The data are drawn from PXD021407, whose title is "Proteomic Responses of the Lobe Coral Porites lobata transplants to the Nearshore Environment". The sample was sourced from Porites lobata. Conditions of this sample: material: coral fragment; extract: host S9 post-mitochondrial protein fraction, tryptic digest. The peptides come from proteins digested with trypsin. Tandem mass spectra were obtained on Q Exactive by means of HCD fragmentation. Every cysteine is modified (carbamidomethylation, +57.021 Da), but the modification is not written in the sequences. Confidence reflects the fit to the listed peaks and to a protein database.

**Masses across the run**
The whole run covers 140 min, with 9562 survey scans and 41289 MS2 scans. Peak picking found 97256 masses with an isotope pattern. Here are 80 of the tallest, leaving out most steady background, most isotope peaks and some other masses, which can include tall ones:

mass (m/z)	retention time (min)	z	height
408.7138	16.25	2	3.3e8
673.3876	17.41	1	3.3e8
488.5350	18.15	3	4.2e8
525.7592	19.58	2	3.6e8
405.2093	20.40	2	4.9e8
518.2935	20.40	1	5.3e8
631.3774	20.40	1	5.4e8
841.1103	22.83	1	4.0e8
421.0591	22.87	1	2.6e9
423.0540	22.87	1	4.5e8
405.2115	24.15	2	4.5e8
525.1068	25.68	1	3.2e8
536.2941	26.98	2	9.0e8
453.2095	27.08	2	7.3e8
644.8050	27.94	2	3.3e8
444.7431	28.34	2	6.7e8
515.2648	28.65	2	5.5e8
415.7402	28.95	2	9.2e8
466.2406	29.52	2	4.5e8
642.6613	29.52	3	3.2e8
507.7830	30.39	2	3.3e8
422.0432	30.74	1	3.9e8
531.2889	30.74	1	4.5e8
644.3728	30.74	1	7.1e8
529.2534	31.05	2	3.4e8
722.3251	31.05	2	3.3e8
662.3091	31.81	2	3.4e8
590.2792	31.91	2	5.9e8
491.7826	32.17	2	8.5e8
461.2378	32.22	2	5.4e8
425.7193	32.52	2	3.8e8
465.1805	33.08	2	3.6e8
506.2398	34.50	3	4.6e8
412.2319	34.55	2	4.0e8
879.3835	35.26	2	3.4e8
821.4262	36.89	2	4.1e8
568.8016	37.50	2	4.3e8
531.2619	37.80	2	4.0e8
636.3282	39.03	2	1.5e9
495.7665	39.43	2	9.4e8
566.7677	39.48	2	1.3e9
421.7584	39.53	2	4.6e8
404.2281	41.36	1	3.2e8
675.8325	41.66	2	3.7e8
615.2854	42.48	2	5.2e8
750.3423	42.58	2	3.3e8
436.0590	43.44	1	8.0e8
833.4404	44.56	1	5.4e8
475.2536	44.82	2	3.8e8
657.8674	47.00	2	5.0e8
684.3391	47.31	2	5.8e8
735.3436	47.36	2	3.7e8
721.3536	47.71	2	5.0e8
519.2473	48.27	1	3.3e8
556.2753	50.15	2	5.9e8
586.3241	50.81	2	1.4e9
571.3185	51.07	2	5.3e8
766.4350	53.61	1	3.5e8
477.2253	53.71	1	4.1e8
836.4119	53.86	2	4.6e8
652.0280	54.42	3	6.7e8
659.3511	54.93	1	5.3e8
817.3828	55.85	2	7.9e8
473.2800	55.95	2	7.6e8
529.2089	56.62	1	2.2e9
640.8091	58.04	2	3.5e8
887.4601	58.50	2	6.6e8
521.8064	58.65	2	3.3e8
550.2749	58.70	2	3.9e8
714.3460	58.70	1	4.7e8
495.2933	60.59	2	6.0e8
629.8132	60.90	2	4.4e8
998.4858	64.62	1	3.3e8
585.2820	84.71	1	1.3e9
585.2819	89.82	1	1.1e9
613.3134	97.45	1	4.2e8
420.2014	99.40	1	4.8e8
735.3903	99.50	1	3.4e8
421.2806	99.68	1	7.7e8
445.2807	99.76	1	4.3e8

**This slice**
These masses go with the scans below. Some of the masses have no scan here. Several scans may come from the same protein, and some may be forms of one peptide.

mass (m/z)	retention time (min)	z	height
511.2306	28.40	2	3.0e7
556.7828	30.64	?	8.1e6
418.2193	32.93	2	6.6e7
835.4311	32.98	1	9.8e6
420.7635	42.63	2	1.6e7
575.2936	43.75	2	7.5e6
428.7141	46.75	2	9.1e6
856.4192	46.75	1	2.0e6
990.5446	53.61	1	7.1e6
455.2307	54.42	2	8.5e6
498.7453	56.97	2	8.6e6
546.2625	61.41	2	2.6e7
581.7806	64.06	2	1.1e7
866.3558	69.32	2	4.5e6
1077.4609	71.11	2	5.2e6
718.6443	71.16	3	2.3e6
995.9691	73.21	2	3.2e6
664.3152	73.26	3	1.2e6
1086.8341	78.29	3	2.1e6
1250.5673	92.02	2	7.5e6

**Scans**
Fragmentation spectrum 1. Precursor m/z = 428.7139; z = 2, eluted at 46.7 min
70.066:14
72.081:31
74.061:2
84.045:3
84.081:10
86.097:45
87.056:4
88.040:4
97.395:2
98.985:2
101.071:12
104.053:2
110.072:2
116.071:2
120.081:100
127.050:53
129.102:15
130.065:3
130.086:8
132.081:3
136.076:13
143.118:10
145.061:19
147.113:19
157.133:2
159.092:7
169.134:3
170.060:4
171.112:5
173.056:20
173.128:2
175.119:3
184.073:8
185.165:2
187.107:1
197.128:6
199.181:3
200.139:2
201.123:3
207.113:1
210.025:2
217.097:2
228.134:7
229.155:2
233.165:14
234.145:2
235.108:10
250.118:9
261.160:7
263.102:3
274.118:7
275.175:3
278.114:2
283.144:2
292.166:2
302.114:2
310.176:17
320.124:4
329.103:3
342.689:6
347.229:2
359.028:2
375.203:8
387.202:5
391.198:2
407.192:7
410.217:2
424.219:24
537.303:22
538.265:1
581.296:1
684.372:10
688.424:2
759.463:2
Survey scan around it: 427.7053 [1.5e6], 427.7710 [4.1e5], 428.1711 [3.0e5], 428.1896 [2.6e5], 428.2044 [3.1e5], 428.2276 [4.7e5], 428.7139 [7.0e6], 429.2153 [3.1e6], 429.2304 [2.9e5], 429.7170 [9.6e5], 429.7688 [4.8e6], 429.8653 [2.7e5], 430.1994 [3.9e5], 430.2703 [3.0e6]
Peak annotations: [(84.081, "K-NH3 immonium"), (86.097, "L/I immonium"), (87.056, "N immonium"), (88.040, "D immonium"), (120.081, "F immonium"), (129.102, "y1-H2O"), (130.086, "y1-NH3"), (136.076, "Y immonium"), (145.061, "a2"), (147.113, "y1"), (173.056, "b2"), (200.139, "internal-LN-CO"), (228.134, "internal-LN"), (233.165, "internal-FL-CO"), (235.108, "internal-DF-CO"), (250.118, "internal-NY-CO"), (261.160, "internal-FL"), (263.102, "internal-DF"), (278.114, "internal-NY"), (292.166, "y2-H2O"), (302.114, "b3-H2O"), (310.176, "y2"), (320.124, "b3"), (342.689, "y5 2+"), (375.203, "internal-FLN"), (391.198, "y6-H2O 2+"), (407.192, "y3-NH3"), (424.219, "y3"), (537.303, "y4"), (538.265, "internal-FLNY"), (684.372, "y5")]
Peptide call: GDFLNYK [98%]
From: Dipeptidyl peptidase 1 (PLOB_00032032, A0ABN8NXD8)

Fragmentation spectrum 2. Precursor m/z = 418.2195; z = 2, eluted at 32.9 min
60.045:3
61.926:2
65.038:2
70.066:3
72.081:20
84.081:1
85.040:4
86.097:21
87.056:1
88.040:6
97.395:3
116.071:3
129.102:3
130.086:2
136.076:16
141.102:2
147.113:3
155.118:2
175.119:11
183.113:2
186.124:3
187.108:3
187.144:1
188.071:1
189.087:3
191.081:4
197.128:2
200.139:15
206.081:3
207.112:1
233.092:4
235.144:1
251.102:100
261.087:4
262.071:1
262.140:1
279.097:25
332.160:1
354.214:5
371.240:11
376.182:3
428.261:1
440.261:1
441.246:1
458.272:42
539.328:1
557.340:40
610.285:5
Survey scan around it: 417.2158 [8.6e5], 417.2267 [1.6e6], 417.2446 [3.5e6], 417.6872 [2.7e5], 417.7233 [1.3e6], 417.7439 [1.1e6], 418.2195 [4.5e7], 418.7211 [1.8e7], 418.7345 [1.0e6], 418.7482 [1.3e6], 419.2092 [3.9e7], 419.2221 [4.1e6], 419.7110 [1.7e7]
Peak annotations: [(60.045, "S immonium"), (70.066, "P immonium"), (72.081, "V immonium"), (88.040, "a1"), (136.076, "Y immonium"), (175.119, "y1"), (187.108, "internal-VS"), (197.128, "internal-PV"), (251.102, "a2"), (261.087, "b2-H2O"), (279.097, "b2"), (354.214, "y3-NH3"), (371.240, "y3"), (440.261, "y4-H2O"), (441.246, "y4-NH3"), (458.272, "y4"), (539.328, "y5-H2O"), (557.340, "y5")]
Peptide call: DYVSPVR [98%]
From: Dipeptidyl peptidase 1 (PLOB_00032032, A0ABN8NXD8)

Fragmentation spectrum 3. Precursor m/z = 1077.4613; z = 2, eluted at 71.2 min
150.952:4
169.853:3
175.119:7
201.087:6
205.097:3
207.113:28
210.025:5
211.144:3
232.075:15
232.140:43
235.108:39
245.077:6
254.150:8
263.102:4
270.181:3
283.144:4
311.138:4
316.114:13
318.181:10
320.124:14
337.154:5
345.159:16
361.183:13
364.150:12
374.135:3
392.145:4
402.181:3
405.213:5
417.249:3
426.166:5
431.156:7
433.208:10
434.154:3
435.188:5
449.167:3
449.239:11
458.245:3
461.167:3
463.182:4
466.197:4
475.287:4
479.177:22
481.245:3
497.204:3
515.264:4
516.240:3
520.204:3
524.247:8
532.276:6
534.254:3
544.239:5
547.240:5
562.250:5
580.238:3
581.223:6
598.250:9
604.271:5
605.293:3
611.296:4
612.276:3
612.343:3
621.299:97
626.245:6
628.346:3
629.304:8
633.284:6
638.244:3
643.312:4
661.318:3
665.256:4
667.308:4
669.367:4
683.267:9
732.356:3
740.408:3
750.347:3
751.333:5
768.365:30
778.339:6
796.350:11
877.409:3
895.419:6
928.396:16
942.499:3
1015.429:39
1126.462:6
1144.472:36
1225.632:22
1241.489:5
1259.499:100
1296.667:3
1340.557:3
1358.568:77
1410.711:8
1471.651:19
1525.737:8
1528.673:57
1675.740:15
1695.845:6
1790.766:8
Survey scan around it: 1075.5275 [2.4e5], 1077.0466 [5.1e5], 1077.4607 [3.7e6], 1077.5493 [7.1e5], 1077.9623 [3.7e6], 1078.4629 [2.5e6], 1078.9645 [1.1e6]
Peak annotations: [(175.119, "y1"), (201.087, "internal-AE"), (205.097, "internal-FG"), (207.113, "a2"), (232.140, "y2"), (235.108, "b2"), (245.077, "internal-ED"), (263.102, "internal-DF"), (270.181, "internal-GLV"), (316.114, "internal-AED"), (318.181, "internal-FGL"), (320.124, "internal-DFG"), (361.183, "y3"), (364.150, "b3"), (374.135, "internal-EDF-H2O"), (392.145, "internal-EDF"), (417.249, "internal-FGLV"), (433.208, "internal-DFGL"), (449.167, "internal-EDFG"), (461.167, "b4-H2O"), (463.182, "internal-AEDF"), (479.177, "b4"), (524.247, "y4"), (598.250, "a5"), (604.271, "y5-NH3"), (621.299, "y5"), (626.245, "b5"), (665.256, "b6-H2O"), (683.267, "b6"), (768.365, "y6"), (778.339, "b7-H2O"), (796.350, "b7"), (877.409, "b8-H2O"), (895.419, "b8"), (928.396, "y7"), (1015.429, "y8"), (1126.462, "y9-H2O"), (1144.472, "y9"), (1241.489, "y10-H2O"), (1259.499, "y10"), (1340.557, "y11-H2O"), (1358.568, "y11"), (1471.651, "y12"), (1528.673, "y13"), (1675.740, "y14"), (1790.766, "y15")]
Peptide call: YAEDFGLVDESCFPYEGR [99%]
From: Dipeptidyl peptidase 1 (PLOB_00032032, A0ABN8NXD8)

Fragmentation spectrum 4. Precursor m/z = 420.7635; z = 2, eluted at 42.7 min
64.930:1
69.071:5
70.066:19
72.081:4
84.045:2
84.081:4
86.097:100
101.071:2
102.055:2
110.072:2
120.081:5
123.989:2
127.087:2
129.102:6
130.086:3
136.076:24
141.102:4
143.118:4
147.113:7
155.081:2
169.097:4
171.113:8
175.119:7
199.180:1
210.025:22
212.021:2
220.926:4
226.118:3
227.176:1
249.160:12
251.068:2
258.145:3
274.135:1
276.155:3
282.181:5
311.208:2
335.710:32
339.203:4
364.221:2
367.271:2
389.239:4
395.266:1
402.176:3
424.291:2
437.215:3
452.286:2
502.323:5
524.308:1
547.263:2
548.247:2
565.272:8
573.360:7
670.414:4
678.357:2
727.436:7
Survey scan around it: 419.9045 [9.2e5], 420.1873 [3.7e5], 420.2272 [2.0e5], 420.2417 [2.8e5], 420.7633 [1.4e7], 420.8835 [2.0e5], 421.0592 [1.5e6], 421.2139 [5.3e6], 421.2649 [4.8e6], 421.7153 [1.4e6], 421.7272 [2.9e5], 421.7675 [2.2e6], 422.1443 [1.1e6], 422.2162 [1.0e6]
Peak annotations: [(70.066, "P immonium"), (84.045, "E-H2O immonium"), (84.081, "K-NH3 immonium"), (86.097, "L/I immonium"), (101.071, "Q immonium"), (102.055, "E immonium"), (129.102, "y1-H2O"), (130.086, "y1-NH3"), (147.113, "y1"), (199.180, "internal-LL-CO"), (226.118, "internal-QP"), (227.176, "internal-LL"), (258.145, "y2-H2O"), (276.155, "y2"), (311.208, "a3"), (339.203, "b3"), (364.221, "y6 2+"), (389.239, "y3"), (424.291, "a4"), (452.286, "b4"), (502.323, "y4"), (727.436, "y6")]
Peptide call: IQPLLEK [30%] / LQPLLEK [30%]
These differ only by I and L, which have the same mass.
From: Multidrug resistance-associated protein 4 (PLOB_00045472, A0ABN8N197), if the peptide is right

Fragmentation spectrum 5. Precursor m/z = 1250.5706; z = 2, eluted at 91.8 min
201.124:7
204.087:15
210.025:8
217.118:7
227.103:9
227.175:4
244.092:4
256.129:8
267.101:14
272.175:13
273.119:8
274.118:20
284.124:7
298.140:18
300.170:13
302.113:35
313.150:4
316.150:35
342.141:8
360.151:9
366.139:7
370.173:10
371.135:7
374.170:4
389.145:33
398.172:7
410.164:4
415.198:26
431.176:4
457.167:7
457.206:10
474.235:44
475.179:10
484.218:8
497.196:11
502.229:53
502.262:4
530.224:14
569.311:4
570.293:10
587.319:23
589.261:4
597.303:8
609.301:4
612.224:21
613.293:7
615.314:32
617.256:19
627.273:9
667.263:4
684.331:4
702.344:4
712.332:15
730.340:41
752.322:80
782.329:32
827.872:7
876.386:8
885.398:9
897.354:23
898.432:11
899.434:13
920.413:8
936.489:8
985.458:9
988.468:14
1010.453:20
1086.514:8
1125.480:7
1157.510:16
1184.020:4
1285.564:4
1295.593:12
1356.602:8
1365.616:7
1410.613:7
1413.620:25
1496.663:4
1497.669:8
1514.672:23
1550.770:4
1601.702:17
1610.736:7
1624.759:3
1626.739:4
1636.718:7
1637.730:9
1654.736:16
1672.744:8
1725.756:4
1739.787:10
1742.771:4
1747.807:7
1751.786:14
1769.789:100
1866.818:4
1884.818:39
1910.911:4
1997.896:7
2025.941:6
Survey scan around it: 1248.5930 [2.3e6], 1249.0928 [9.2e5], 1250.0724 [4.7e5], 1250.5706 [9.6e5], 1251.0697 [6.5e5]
Peak annotations: no assignments
Peptide call: unassigned

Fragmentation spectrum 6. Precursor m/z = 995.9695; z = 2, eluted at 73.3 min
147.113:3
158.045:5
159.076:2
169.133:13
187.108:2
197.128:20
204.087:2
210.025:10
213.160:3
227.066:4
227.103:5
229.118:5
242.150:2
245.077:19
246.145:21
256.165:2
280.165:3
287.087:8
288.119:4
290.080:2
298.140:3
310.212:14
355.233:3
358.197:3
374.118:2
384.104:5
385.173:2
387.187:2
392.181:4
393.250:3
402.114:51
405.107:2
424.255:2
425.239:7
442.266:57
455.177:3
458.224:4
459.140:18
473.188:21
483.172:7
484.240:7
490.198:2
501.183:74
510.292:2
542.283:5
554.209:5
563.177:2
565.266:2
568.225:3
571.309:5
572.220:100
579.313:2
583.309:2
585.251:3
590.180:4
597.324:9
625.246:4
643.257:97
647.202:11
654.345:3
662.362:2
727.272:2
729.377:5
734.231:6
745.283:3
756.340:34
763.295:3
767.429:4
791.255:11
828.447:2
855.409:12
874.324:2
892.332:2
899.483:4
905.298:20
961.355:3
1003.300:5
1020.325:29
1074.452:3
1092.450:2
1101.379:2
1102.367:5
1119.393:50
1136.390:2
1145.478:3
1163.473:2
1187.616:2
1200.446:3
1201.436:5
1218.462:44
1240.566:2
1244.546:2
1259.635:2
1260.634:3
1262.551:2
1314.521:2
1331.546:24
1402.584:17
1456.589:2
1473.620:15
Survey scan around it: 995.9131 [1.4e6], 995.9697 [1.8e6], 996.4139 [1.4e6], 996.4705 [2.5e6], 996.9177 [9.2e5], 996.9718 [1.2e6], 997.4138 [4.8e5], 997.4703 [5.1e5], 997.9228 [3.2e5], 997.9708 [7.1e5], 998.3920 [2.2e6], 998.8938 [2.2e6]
Peak annotations: [(159.076, "b2"), (229.118, "y2-NH3"), (246.145, "y2"), (424.255, "y4-H2O"), (425.239, "y4-NH3"), (442.266, "y4"), (563.177, "b5"), (571.309, "y5"), (729.377, "y7"), (745.283, "b7-H2O"), (763.295, "b7"), (828.447, "y8"), (874.324, "b8-H2O"), (892.332, "b8"), (899.483, "y9"), (961.355, "b9-H2O"), (1092.450, "b10"), (1145.478, "b11-H2O"), (1244.546, "b12-H2O"), (1262.551, "b12")]
Peptide call: GTDECSIESIAVSAEPVLN [90%]
From: Dipeptidyl peptidase 1 (PLOB_00032032, A0ABN8NXD8)

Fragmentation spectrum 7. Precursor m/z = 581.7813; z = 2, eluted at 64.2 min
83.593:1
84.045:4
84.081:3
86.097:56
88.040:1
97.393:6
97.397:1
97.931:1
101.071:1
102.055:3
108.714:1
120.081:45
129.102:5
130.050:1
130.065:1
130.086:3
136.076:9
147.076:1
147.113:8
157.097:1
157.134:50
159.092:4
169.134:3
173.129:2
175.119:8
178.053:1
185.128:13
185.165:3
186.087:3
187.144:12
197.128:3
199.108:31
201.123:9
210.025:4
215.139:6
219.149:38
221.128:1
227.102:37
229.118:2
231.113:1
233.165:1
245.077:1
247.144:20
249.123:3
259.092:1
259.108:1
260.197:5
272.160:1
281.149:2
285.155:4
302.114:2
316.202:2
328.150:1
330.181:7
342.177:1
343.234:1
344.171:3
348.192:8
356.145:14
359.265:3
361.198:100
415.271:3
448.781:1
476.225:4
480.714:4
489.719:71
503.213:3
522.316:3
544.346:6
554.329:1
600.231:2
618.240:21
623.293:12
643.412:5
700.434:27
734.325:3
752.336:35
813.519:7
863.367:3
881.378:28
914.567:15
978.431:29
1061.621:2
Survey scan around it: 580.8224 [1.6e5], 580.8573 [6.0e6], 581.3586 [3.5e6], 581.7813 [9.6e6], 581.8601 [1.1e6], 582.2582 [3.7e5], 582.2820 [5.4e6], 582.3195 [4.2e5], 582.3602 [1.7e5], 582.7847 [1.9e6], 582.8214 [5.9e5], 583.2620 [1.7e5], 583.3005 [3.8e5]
Peak annotations: [(84.045, "E-H2O immonium"), (86.097, "L/I immonium"), (88.040, "D immonium"), (102.055, "E immonium"), (120.081, "F immonium"), (157.134, "a2"), (159.092, "W immonium"), (175.119, "y1"), (185.128, "b2"), (199.108, "internal-PE-CO"), (227.102, "internal-PE"), (259.092, "internal-EE"), (302.114, "internal-DW"), (344.171, "y2-NH3"), (356.145, "internal-PEE"), (361.198, "y2"), (476.225, "y3"), (480.714, "y7-H2O 2+"), (489.719, "y7 2+"), (503.213, "internal-PEEF"), (618.240, "internal-PEEFD"), (623.293, "y4"), (734.325, "y5-H2O"), (752.336, "y5"), (863.367, "y6-H2O"), (881.378, "y6"), (978.431, "y7")]
Peptide call: ALPEEFDWR [99%]
From: Dipeptidyl peptidase 1 (PLOB_00032032, A0ABN8NXD8)

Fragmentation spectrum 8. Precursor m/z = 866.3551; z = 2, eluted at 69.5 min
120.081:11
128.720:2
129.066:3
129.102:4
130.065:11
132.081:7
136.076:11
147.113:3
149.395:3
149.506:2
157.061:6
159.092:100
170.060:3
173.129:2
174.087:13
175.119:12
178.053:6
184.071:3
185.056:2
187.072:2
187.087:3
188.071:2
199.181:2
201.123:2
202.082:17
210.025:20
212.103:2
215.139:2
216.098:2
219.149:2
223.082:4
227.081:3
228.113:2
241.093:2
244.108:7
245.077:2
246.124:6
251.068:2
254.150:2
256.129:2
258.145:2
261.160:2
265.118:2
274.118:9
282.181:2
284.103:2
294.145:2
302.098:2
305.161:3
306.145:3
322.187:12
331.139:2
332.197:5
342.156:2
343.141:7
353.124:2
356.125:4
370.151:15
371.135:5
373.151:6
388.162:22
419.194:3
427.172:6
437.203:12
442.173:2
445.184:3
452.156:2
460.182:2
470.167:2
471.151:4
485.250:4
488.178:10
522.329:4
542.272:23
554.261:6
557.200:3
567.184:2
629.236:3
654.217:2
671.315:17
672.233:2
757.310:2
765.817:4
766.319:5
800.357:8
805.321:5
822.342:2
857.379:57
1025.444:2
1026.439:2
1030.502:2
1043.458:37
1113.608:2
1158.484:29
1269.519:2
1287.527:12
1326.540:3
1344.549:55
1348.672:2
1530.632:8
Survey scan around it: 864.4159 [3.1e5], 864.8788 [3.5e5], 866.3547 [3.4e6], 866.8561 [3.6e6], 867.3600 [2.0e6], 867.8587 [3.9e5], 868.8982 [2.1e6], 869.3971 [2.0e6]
Peak annotations: [(120.081, "F immonium"), (136.076, "Y immonium"), (159.092, "W immonium"), (174.087, "a2"), (175.119, "y1"), (184.071, "b2-H2O"), (185.056, "b2-NH3"), (187.072, "internal-GE"), (202.082, "b2"), (244.108, "internal-WG"), (245.077, "internal-ED"), (246.124, "internal-SW-CO"), (274.118, "internal-SW"), (302.098, "internal-GED"), (305.161, "y2-NH3"), (322.187, "y2"), (331.139, "internal-SWG"), (370.151, "b3-H2O"), (371.135, "b3-NH3"), (373.151, "internal-WGE"), (388.162, "b3"), (427.172, "b4-H2O"), (445.184, "b4"), (460.182, "internal-SWGE"), (485.250, "y3"), (488.178, "internal-WGED"), (542.272, "y4"), (557.200, "b5-NH3"), (671.315, "y5"), (757.310, "y12-NH3 2+"), (765.817, "y12 2+"), (766.319, "y12 2+ M+1"), (800.357, "y6"), (857.379, "y7"), (1025.444, "y8-H2O"), (1026.439, "y8-NH3"), (1043.458, "y8"), (1158.484, "y9"), (1269.519, "y10-H2O"), (1287.527, "y10"), (1326.540, "y11-H2O"), (1344.549, "y11"), (1530.632, "y12")]
Peptide call: NSWGEDWGEEGYFR [99%]
From: Dipeptidyl peptidase 1 (PLOB_00032032, A0ABN8NXD8)

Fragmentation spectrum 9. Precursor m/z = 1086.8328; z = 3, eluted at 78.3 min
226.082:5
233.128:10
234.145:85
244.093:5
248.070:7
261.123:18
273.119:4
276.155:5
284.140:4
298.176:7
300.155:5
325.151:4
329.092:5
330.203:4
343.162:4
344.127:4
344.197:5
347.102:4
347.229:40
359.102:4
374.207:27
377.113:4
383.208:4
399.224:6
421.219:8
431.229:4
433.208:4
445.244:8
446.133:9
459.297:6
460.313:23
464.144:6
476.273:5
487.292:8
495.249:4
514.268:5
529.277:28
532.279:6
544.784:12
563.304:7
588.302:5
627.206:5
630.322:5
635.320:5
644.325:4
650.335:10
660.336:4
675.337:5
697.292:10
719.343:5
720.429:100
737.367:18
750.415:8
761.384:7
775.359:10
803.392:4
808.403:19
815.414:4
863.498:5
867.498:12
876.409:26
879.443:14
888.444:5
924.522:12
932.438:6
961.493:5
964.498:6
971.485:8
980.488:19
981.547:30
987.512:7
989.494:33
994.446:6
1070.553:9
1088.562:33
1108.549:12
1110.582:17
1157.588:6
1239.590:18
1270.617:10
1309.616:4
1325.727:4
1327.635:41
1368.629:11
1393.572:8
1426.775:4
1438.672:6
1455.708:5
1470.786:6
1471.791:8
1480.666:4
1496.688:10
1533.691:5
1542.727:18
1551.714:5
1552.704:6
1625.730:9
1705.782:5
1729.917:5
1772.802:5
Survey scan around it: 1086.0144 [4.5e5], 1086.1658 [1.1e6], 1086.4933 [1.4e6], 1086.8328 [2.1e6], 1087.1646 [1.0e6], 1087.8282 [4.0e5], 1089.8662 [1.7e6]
Peak annotations: [(233.128, "internal-PY-CO"), (234.145, "y2"), (244.093, "internal-QD"), (248.070, "internal-SC"), (261.123, "internal-PY"), (273.119, "internal-SQG"), (298.176, "b3"), (329.092, "internal-GCE-H2O"), (330.203, "y3-NH3"), (344.197, "internal-PVF"), (347.102, "internal-GCE"), (347.229, "y3"), (359.102, "internal-CSE-H2O"), (374.207, "internal-PYL"), (377.113, "internal-CSE"), (431.229, "internal-PVFS"), (445.244, "b4"), (460.313, "y4"), (464.144, "internal-SCSE"), (487.292, "internal-PYLI"), (514.268, "b5-H2O"), (532.279, "b5"), (660.336, "internal-PVFSTQ"), (719.343, "y13-H2O 2+"), (720.429, "y6"), (761.384, "b7"), (867.498, "y7"), (876.409, "b8"), (924.522, "y8"), (961.493, "a9"), (971.485, "b9-H2O"), (981.547, "y9"), (989.494, "b9"), (1070.553, "b10-H2O"), (1088.562, "b10"), (1110.582, "y10"), (1157.588, "b11-H2O"), (1270.617, "y11"), (1309.616, "y12-H2O"), (1327.635, "y12"), (1438.672, "y13-NH3"), (1533.691, "b14-H2O"), (1542.727, "y14"), (1705.782, "y15")]
Peptide call: TPVFSTQDIVSCSEYSQGCEGGFPYLISK selected as M+2 [99%]
From: Dipeptidyl peptidase 1 (PLOB_00032032, A0ABN8NXD8)

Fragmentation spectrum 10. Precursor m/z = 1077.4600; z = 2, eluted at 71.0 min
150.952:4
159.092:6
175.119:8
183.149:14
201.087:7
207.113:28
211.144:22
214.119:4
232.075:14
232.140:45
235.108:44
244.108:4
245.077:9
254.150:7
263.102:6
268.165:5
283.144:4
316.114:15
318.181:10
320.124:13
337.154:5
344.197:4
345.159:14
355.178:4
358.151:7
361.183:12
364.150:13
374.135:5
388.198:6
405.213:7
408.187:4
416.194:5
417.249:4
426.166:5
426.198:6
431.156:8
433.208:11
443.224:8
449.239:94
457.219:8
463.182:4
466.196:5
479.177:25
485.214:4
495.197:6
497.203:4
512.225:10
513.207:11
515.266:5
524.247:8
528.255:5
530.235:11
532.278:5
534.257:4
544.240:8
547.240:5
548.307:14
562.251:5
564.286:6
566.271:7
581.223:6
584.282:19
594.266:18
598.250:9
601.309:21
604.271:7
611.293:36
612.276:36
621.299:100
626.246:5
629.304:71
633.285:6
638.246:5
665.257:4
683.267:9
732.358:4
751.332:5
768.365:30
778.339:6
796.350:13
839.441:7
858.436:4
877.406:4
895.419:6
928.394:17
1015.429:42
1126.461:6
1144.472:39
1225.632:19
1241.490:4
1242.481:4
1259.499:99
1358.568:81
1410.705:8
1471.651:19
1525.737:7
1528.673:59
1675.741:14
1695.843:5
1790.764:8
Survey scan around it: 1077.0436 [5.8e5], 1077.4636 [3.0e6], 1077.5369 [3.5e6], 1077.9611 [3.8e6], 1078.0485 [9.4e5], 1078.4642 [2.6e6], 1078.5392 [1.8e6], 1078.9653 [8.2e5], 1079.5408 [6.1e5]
The same precursor as scan 3 and at about the same time. Recurring here: that scan's y8, y9, y10, y11, y12, y13, y14 and y15.
Peak annotations: [(175.119, "y1"), (201.087, "internal-AE"), (207.113, "a2"), (232.140, "y2"), (235.108, "b2"), (245.077, "internal-ED"), (263.102, "internal-DF"), (316.114, "internal-AED"), (318.181, "internal-FGL"), (320.124, "internal-DFG"), (361.183, "y3"), (364.150, "b3"), (417.249, "internal-FGLV"), (433.208, "internal-DFGL"), (463.182, "internal-AEDF"), (479.177, "b4"), (524.247, "y4"), (598.250, "a5"), (604.271, "y5-NH3"), (621.299, "y5"), (626.246, "b5"), (665.257, "b6-H2O"), (683.267, "b6"), (768.365, "y6"), (778.339, "b7-H2O"), (796.350, "b7"), (877.406, "b8-H2O"), (895.419, "b8"), (928.394, "y7"), (1015.429, "y8"), (1126.461, "y9-H2O"), (1144.472, "y9"), (1241.490, "y10-H2O"), (1242.481, "y10-NH3"), (1259.499, "y10"), (1358.568, "y11"), (1471.651, "y12"), (1528.673, "y13"), (1675.741, "y14"), (1790.764, "y15")]
Peptide call: YAEDFGLVDESCFPYEGR [99%]
From: Dipeptidyl peptidase 1 (PLOB_00032032, A0ABN8NXD8)

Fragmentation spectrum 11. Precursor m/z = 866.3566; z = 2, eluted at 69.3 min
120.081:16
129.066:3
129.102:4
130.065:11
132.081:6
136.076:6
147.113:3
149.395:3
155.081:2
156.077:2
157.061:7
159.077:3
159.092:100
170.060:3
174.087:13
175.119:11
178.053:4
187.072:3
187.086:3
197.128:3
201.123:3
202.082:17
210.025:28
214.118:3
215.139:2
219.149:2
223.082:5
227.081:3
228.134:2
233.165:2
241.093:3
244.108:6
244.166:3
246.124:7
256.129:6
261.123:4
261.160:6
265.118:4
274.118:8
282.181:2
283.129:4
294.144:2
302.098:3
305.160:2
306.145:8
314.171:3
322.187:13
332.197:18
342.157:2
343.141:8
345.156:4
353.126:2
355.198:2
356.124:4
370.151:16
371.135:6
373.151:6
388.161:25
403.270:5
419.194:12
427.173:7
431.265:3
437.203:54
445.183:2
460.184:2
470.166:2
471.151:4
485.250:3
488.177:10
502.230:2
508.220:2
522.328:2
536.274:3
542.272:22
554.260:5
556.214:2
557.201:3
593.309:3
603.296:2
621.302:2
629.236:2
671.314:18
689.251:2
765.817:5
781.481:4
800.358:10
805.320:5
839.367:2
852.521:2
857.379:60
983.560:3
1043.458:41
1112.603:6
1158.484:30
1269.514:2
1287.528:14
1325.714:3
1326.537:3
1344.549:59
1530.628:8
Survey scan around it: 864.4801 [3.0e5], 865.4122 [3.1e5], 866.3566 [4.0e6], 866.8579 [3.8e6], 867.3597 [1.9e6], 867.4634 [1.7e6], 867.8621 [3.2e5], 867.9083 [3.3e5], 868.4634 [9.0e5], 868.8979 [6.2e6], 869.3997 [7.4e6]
The same precursor as scan 8 and at about the same time. Shared peaks include that scan's y6, y7, y8, y9, y10, y11, y12 and y12 2+.
Peak annotations: [(120.081, "F immonium"), (136.076, "Y immonium"), (159.077, "internal-GE-CO"), (159.092, "W immonium"), (174.087, "a2"), (175.119, "y1"), (187.072, "internal-GE"), (202.082, "b2"), (244.108, "internal-WG"), (246.124, "internal-SW-CO"), (274.118, "internal-SW"), (302.098, "internal-GED"), (305.160, "y2-NH3"), (322.187, "y2"), (370.151, "b3-H2O"), (371.135, "b3-NH3"), (373.151, "internal-WGE"), (388.161, "b3"), (427.173, "b4-H2O"), (445.183, "b4"), (460.184, "internal-SWGE"), (485.250, "y3"), (488.177, "internal-WGED"), (542.272, "y4"), (556.214, "b5-H2O"), (557.201, "b5-NH3"), (671.314, "y5"), (689.251, "b6"), (765.817, "y12 2+"), (800.358, "y6"), (839.367, "y7-H2O"), (857.379, "y7"), (1043.458, "y8"), (1158.484, "y9"), (1269.514, "y10-H2O"), (1287.528, "y10"), (1326.537, "y11-H2O"), (1344.549, "y11"), (1530.628, "y12")]
Peptide call: NSWGEDWGEEGYFR [99%]
From: Dipeptidyl peptidase 1 (PLOB_00032032, A0ABN8NXD8)

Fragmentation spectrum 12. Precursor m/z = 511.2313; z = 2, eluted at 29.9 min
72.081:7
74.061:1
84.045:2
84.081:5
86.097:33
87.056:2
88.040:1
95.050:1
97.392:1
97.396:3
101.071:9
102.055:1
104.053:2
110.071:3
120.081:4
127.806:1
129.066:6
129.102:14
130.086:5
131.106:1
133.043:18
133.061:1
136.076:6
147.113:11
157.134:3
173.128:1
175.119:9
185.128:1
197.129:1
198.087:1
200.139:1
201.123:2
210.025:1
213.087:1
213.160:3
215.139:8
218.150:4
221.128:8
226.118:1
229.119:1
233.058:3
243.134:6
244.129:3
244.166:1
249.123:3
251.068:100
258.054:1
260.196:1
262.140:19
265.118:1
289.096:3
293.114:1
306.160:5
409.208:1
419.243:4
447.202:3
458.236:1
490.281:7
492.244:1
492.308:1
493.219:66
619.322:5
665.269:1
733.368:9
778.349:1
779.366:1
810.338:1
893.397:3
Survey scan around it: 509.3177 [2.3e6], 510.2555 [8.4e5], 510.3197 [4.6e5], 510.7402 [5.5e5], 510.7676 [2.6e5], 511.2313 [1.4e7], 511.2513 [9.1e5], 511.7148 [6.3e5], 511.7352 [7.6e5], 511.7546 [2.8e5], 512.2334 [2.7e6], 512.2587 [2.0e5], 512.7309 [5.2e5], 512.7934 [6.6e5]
Peak annotations: [(84.045, "E-H2O immonium"), (86.097, "L/I immonium"), (87.056, "N immonium"), (101.071, "a2"), (102.055, "E immonium"), (104.053, "M immonium"), (129.066, "b2"), (133.043, "C(cam) immonium"), (175.119, "y1"), (289.096, "b3"), (306.160, "y2"), (419.243, "y3"), (447.202, "y7 2+"), (490.281, "y4"), (619.322, "y5"), (733.368, "y6"), (893.397, "y7")]
Peptide call: GACNEALMR [95%]
From: Dipeptidyl peptidase 1 (PLOB_00032032, A0ABN8NXD8)

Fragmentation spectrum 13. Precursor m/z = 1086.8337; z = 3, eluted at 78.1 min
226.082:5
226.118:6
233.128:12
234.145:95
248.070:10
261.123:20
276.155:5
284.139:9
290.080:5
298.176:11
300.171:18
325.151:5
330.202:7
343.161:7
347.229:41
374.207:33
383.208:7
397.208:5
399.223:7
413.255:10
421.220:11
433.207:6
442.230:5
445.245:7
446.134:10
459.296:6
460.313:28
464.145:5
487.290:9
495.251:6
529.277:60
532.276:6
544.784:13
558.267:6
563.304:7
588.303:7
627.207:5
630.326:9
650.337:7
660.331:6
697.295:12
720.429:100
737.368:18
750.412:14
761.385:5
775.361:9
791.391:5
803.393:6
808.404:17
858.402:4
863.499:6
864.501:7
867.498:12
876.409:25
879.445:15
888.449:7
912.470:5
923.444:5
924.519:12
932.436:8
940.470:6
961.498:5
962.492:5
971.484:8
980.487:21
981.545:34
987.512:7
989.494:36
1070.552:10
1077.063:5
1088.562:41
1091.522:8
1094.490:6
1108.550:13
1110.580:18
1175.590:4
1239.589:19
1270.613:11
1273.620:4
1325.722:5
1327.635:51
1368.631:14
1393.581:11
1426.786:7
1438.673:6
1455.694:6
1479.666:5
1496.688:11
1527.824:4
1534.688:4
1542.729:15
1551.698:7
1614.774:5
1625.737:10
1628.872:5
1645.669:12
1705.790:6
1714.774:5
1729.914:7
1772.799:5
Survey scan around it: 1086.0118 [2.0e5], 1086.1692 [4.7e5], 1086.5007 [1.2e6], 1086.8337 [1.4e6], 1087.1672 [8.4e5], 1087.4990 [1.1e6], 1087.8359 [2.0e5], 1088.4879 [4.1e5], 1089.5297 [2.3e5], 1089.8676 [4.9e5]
Peak annotations: [(233.128, "internal-PY-CO"), (234.145, "y2"), (248.070, "internal-SC"), (261.123, "internal-PY"), (290.080, "internal-CE"), (298.176, "b3"), (330.202, "y3-NH3"), (347.229, "y3"), (374.207, "internal-PYL"), (445.245, "b4"), (460.313, "y4"), (464.145, "internal-SCSE"), (487.290, "internal-PYLI"), (532.276, "b5"), (660.331, "internal-PVFSTQ"), (720.429, "y6"), (761.385, "b7"), (858.402, "b8-H2O"), (867.498, "y7"), (876.409, "b8"), (924.519, "y8"), (961.498, "a9"), (971.484, "b9-H2O"), (981.545, "y9"), (989.494, "b9"), (1070.552, "b10-H2O"), (1088.562, "b10"), (1110.580, "y10"), (1175.590, "b11"), (1270.613, "y11"), (1327.635, "y12"), (1438.673, "y13-NH3"), (1455.694, "y13"), (1542.729, "y14"), (1551.698, "b14"), (1705.790, "y15"), (1714.774, "b15")]
Peptide call: TPVFSTQDIVSCSEYSQGCEGGFPYLISK selected as M+2 [99%]
From: Dipeptidyl peptidase 1 (PLOB_00032032, A0ABN8NXD8)

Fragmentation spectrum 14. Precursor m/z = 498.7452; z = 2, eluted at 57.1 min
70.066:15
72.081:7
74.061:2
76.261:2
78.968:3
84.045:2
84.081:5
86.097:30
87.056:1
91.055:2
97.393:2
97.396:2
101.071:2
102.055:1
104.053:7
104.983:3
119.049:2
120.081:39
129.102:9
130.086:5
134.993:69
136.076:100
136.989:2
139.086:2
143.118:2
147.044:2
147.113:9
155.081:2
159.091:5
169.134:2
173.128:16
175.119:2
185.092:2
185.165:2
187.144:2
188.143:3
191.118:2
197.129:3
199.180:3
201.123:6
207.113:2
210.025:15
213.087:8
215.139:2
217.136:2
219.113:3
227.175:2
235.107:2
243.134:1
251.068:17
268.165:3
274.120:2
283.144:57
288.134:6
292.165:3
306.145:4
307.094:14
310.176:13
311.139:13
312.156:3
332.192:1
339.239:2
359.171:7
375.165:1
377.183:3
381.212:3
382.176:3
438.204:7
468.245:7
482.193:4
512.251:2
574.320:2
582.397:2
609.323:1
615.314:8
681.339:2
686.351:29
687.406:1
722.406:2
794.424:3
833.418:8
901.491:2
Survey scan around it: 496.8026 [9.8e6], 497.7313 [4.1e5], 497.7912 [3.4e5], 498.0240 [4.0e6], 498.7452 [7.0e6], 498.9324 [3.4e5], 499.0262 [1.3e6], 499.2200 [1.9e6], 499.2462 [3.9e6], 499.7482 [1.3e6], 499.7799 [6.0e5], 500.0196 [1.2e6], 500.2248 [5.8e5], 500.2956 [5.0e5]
Peak annotations: [(84.081, "K-NH3 immonium"), (120.081, "F immonium"), (129.102, "y1-H2O"), (130.086, "y1-NH3"), (136.076, "Y immonium"), (147.113, "y1"), (191.118, "internal-FA-CO"), (207.113, "internal-FS-CO"), (219.113, "internal-FA"), (235.107, "internal-FS"), (283.144, "a2"), (288.134, "internal-AFS-H2O"), (292.165, "y2-H2O"), (306.145, "internal-AFS"), (310.176, "y2"), (311.139, "b2"), (377.183, "internal-AFSA"), (381.212, "y3"), (382.176, "b3"), (468.245, "y4"), (615.314, "y5"), (686.351, "y6"), (833.418, "y7")]
Peptide call: YFAFSAYK [99%]
From: Dipeptidyl peptidase 1 (PLOB_00032032, A0ABN8NXD8)

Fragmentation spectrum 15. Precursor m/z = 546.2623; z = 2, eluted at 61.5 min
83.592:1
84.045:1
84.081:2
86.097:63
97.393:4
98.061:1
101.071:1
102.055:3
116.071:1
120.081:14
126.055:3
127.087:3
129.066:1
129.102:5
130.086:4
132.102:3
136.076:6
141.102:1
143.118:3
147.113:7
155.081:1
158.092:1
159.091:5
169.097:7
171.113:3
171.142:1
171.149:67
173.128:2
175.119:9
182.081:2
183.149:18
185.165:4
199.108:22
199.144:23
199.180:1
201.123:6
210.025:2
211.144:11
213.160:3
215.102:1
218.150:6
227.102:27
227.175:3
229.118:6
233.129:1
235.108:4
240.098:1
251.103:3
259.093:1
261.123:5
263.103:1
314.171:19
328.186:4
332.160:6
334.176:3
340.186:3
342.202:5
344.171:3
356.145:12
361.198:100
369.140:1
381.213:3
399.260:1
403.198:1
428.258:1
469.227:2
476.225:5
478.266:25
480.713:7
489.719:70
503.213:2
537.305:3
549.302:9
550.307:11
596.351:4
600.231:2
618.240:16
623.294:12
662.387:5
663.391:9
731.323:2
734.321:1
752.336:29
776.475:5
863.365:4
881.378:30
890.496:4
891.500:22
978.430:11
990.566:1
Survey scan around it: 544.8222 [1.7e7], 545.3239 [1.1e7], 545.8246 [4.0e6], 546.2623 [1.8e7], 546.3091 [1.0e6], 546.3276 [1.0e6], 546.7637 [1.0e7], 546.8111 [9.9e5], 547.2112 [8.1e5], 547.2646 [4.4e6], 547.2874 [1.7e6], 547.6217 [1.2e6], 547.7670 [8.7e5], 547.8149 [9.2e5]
Compared with scan 7, this peptide measures about 71.04 Da lighter. Recurring here: scan 7's y1, y2, y3, y4, y5, y6, y7 and y7 2+.
Peak annotations: [(84.045, "E-H2O immonium"), (86.097, "L/I immonium"), (102.055, "E immonium"), (120.081, "F immonium"), (158.092, "y1-NH3"), (159.091, "W immonium"), (175.119, "y1"), (183.149, "a2"), (199.108, "internal-PE-CO"), (211.144, "b2"), (227.102, "internal-PE"), (235.108, "internal-FD-CO"), (259.093, "internal-EE"), (263.103, "internal-FD"), (340.186, "b3"), (344.171, "y2-NH3"), (356.145, "internal-PEE"), (361.198, "y2"), (469.227, "b4"), (476.225, "y3"), (480.713, "y7-H2O 2+"), (489.719, "y7 2+"), (503.213, "internal-PEEF"), (618.240, "internal-PEEFD"), (623.294, "y4"), (731.323, "b6"), (734.321, "y5-H2O"), (752.336, "y5"), (863.365, "y6-H2O"), (881.378, "y6"), (978.430, "y7")]
Peptide call: LPEEFDWR [99%]
From: Dipeptidyl peptidase 1 (PLOB_00032032, A0ABN8NXD8)

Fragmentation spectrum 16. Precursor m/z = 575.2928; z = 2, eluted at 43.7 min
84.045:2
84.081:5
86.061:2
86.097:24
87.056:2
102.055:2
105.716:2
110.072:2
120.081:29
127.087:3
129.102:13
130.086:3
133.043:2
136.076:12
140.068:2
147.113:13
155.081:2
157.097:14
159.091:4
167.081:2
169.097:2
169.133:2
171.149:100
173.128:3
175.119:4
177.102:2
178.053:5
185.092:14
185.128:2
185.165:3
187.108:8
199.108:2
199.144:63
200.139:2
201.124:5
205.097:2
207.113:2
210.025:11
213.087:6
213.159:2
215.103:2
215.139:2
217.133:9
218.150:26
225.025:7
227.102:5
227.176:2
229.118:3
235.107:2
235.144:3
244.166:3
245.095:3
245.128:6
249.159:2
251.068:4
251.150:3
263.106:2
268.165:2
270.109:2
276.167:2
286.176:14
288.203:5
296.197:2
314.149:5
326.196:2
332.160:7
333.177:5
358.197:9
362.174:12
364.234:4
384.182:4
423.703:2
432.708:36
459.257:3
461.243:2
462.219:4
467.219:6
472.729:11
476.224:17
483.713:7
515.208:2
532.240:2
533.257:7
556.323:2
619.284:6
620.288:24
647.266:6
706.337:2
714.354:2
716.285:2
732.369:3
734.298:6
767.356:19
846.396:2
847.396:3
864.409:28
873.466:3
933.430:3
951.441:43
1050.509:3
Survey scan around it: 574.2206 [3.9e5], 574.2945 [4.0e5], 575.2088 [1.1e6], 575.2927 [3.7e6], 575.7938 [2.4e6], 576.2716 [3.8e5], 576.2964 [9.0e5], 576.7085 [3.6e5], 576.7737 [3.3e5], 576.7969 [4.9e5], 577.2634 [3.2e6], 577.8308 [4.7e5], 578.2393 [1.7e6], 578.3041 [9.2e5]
Peak annotations: [(84.045, "E-H2O immonium"), (84.081, "K-NH3 immonium"), (102.055, "E immonium"), (120.081, "F immonium"), (129.102, "y1-H2O"), (130.086, "y1-NH3"), (147.113, "y1"), (157.097, "internal-SP-CO"), (167.081, "internal-SP-H2O"), (169.097, "internal-VS-H2O"), (171.149, "a2"), (185.092, "internal-SP"), (187.108, "internal-VS"), (199.144, "b2"), (200.139, "y2-H2O"), (201.124, "y2-NH3"), (207.113, "internal-FS-CO"), (217.133, "internal-PF-CO"), (218.150, "y2"), (235.107, "internal-FS"), (245.128, "internal-PF"), (268.165, "b3-H2O"), (286.176, "b3"), (314.149, "internal-SPF-H2O"), (332.160, "internal-SPF"), (333.177, "y3"), (384.182, "y7 2+"), (423.703, "y8-H2O 2+"), (432.708, "y8 2+"), (462.219, "y4"), (467.219, "y9-H2O 2+"), (476.224, "y9 2+"), (532.240, "internal-PFSAE"), (533.257, "y5"), (620.288, "y6"), (647.266, "internal-PFSAED"), (767.356, "y7"), (846.396, "y8-H2O"), (864.409, "y8"), (933.430, "y9-H2O"), (951.441, "y9"), (1050.509, "y10")]
Peptide call: VVSPFSAEDAK [99%]
From: Dipeptidyl peptidase 1 (PLOB_00032032, A0ABN8NXD8)

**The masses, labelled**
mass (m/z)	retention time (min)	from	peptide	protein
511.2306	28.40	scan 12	GACNEALMR	Dipeptidyl peptidase 1 (A0ABN8NXD8)
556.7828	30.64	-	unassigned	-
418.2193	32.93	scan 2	DYVSPVR	Dipeptidyl peptidase 1 (A0ABN8NXD8)
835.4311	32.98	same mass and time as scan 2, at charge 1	DYVSPVR	Dipeptidyl peptidase 1 (A0ABN8NXD8)
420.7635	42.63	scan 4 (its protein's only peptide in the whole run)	IQPLLEK (only a guess)	Multidrug resistance-associated protein 4 (A0ABN8N197), if the peptide is right (rests on one peptide)
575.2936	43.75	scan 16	VVSPFSAEDAK	Dipeptidyl peptidase 1 (A0ABN8NXD8)
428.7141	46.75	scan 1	GDFLNYK	Dipeptidyl peptidase 1 (A0ABN8NXD8)
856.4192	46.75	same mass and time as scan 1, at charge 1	GDFLNYK	Dipeptidyl peptidase 1 (A0ABN8NXD8)
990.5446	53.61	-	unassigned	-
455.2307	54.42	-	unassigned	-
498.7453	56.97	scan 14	YFAFSAYK	Dipeptidyl peptidase 1 (A0ABN8NXD8)
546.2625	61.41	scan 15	LPEEFDWR	Dipeptidyl peptidase 1 (A0ABN8NXD8)
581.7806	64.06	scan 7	ALPEEFDWR	Dipeptidyl peptidase 1 (A0ABN8NXD8)
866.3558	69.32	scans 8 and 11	NSWGEDWGEEGYFR	Dipeptidyl peptidase 1 (A0ABN8NXD8)
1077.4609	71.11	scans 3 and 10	YAEDFGLVDESCFPYEGR	Dipeptidyl peptidase 1 (A0ABN8NXD8)
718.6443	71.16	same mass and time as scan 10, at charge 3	YAEDFGLVDESCFPYEGR	Dipeptidyl peptidase 1 (A0ABN8NXD8)
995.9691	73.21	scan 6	GTDECSIESIAVSAEPVLN	Dipeptidyl peptidase 1 (A0ABN8NXD8)
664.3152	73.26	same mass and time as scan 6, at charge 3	GTDECSIESIAVSAEPVLN	Dipeptidyl peptidase 1 (A0ABN8NXD8)
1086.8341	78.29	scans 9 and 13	TPVFSTQDIVSCSEYSQGCEGGFPYLISK selected as M+2	Dipeptidyl peptidase 1 (A0ABN8NXD8)
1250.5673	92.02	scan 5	unassigned	-

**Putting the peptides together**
- Scans 1, 2, 3, 6, 7, 8, 9, 10, 11, 12, 13, 14, 15 and 16: 11 peptides of Dipeptidyl peptidase 1 (PLOB_00032032, A0ABN8NXD8). These scans cover residues 175-185, 456-463, 583-591, 597-603, 633-679, 704-712, 729-735, 778-791 and 3817-3835 of its 3836 residues.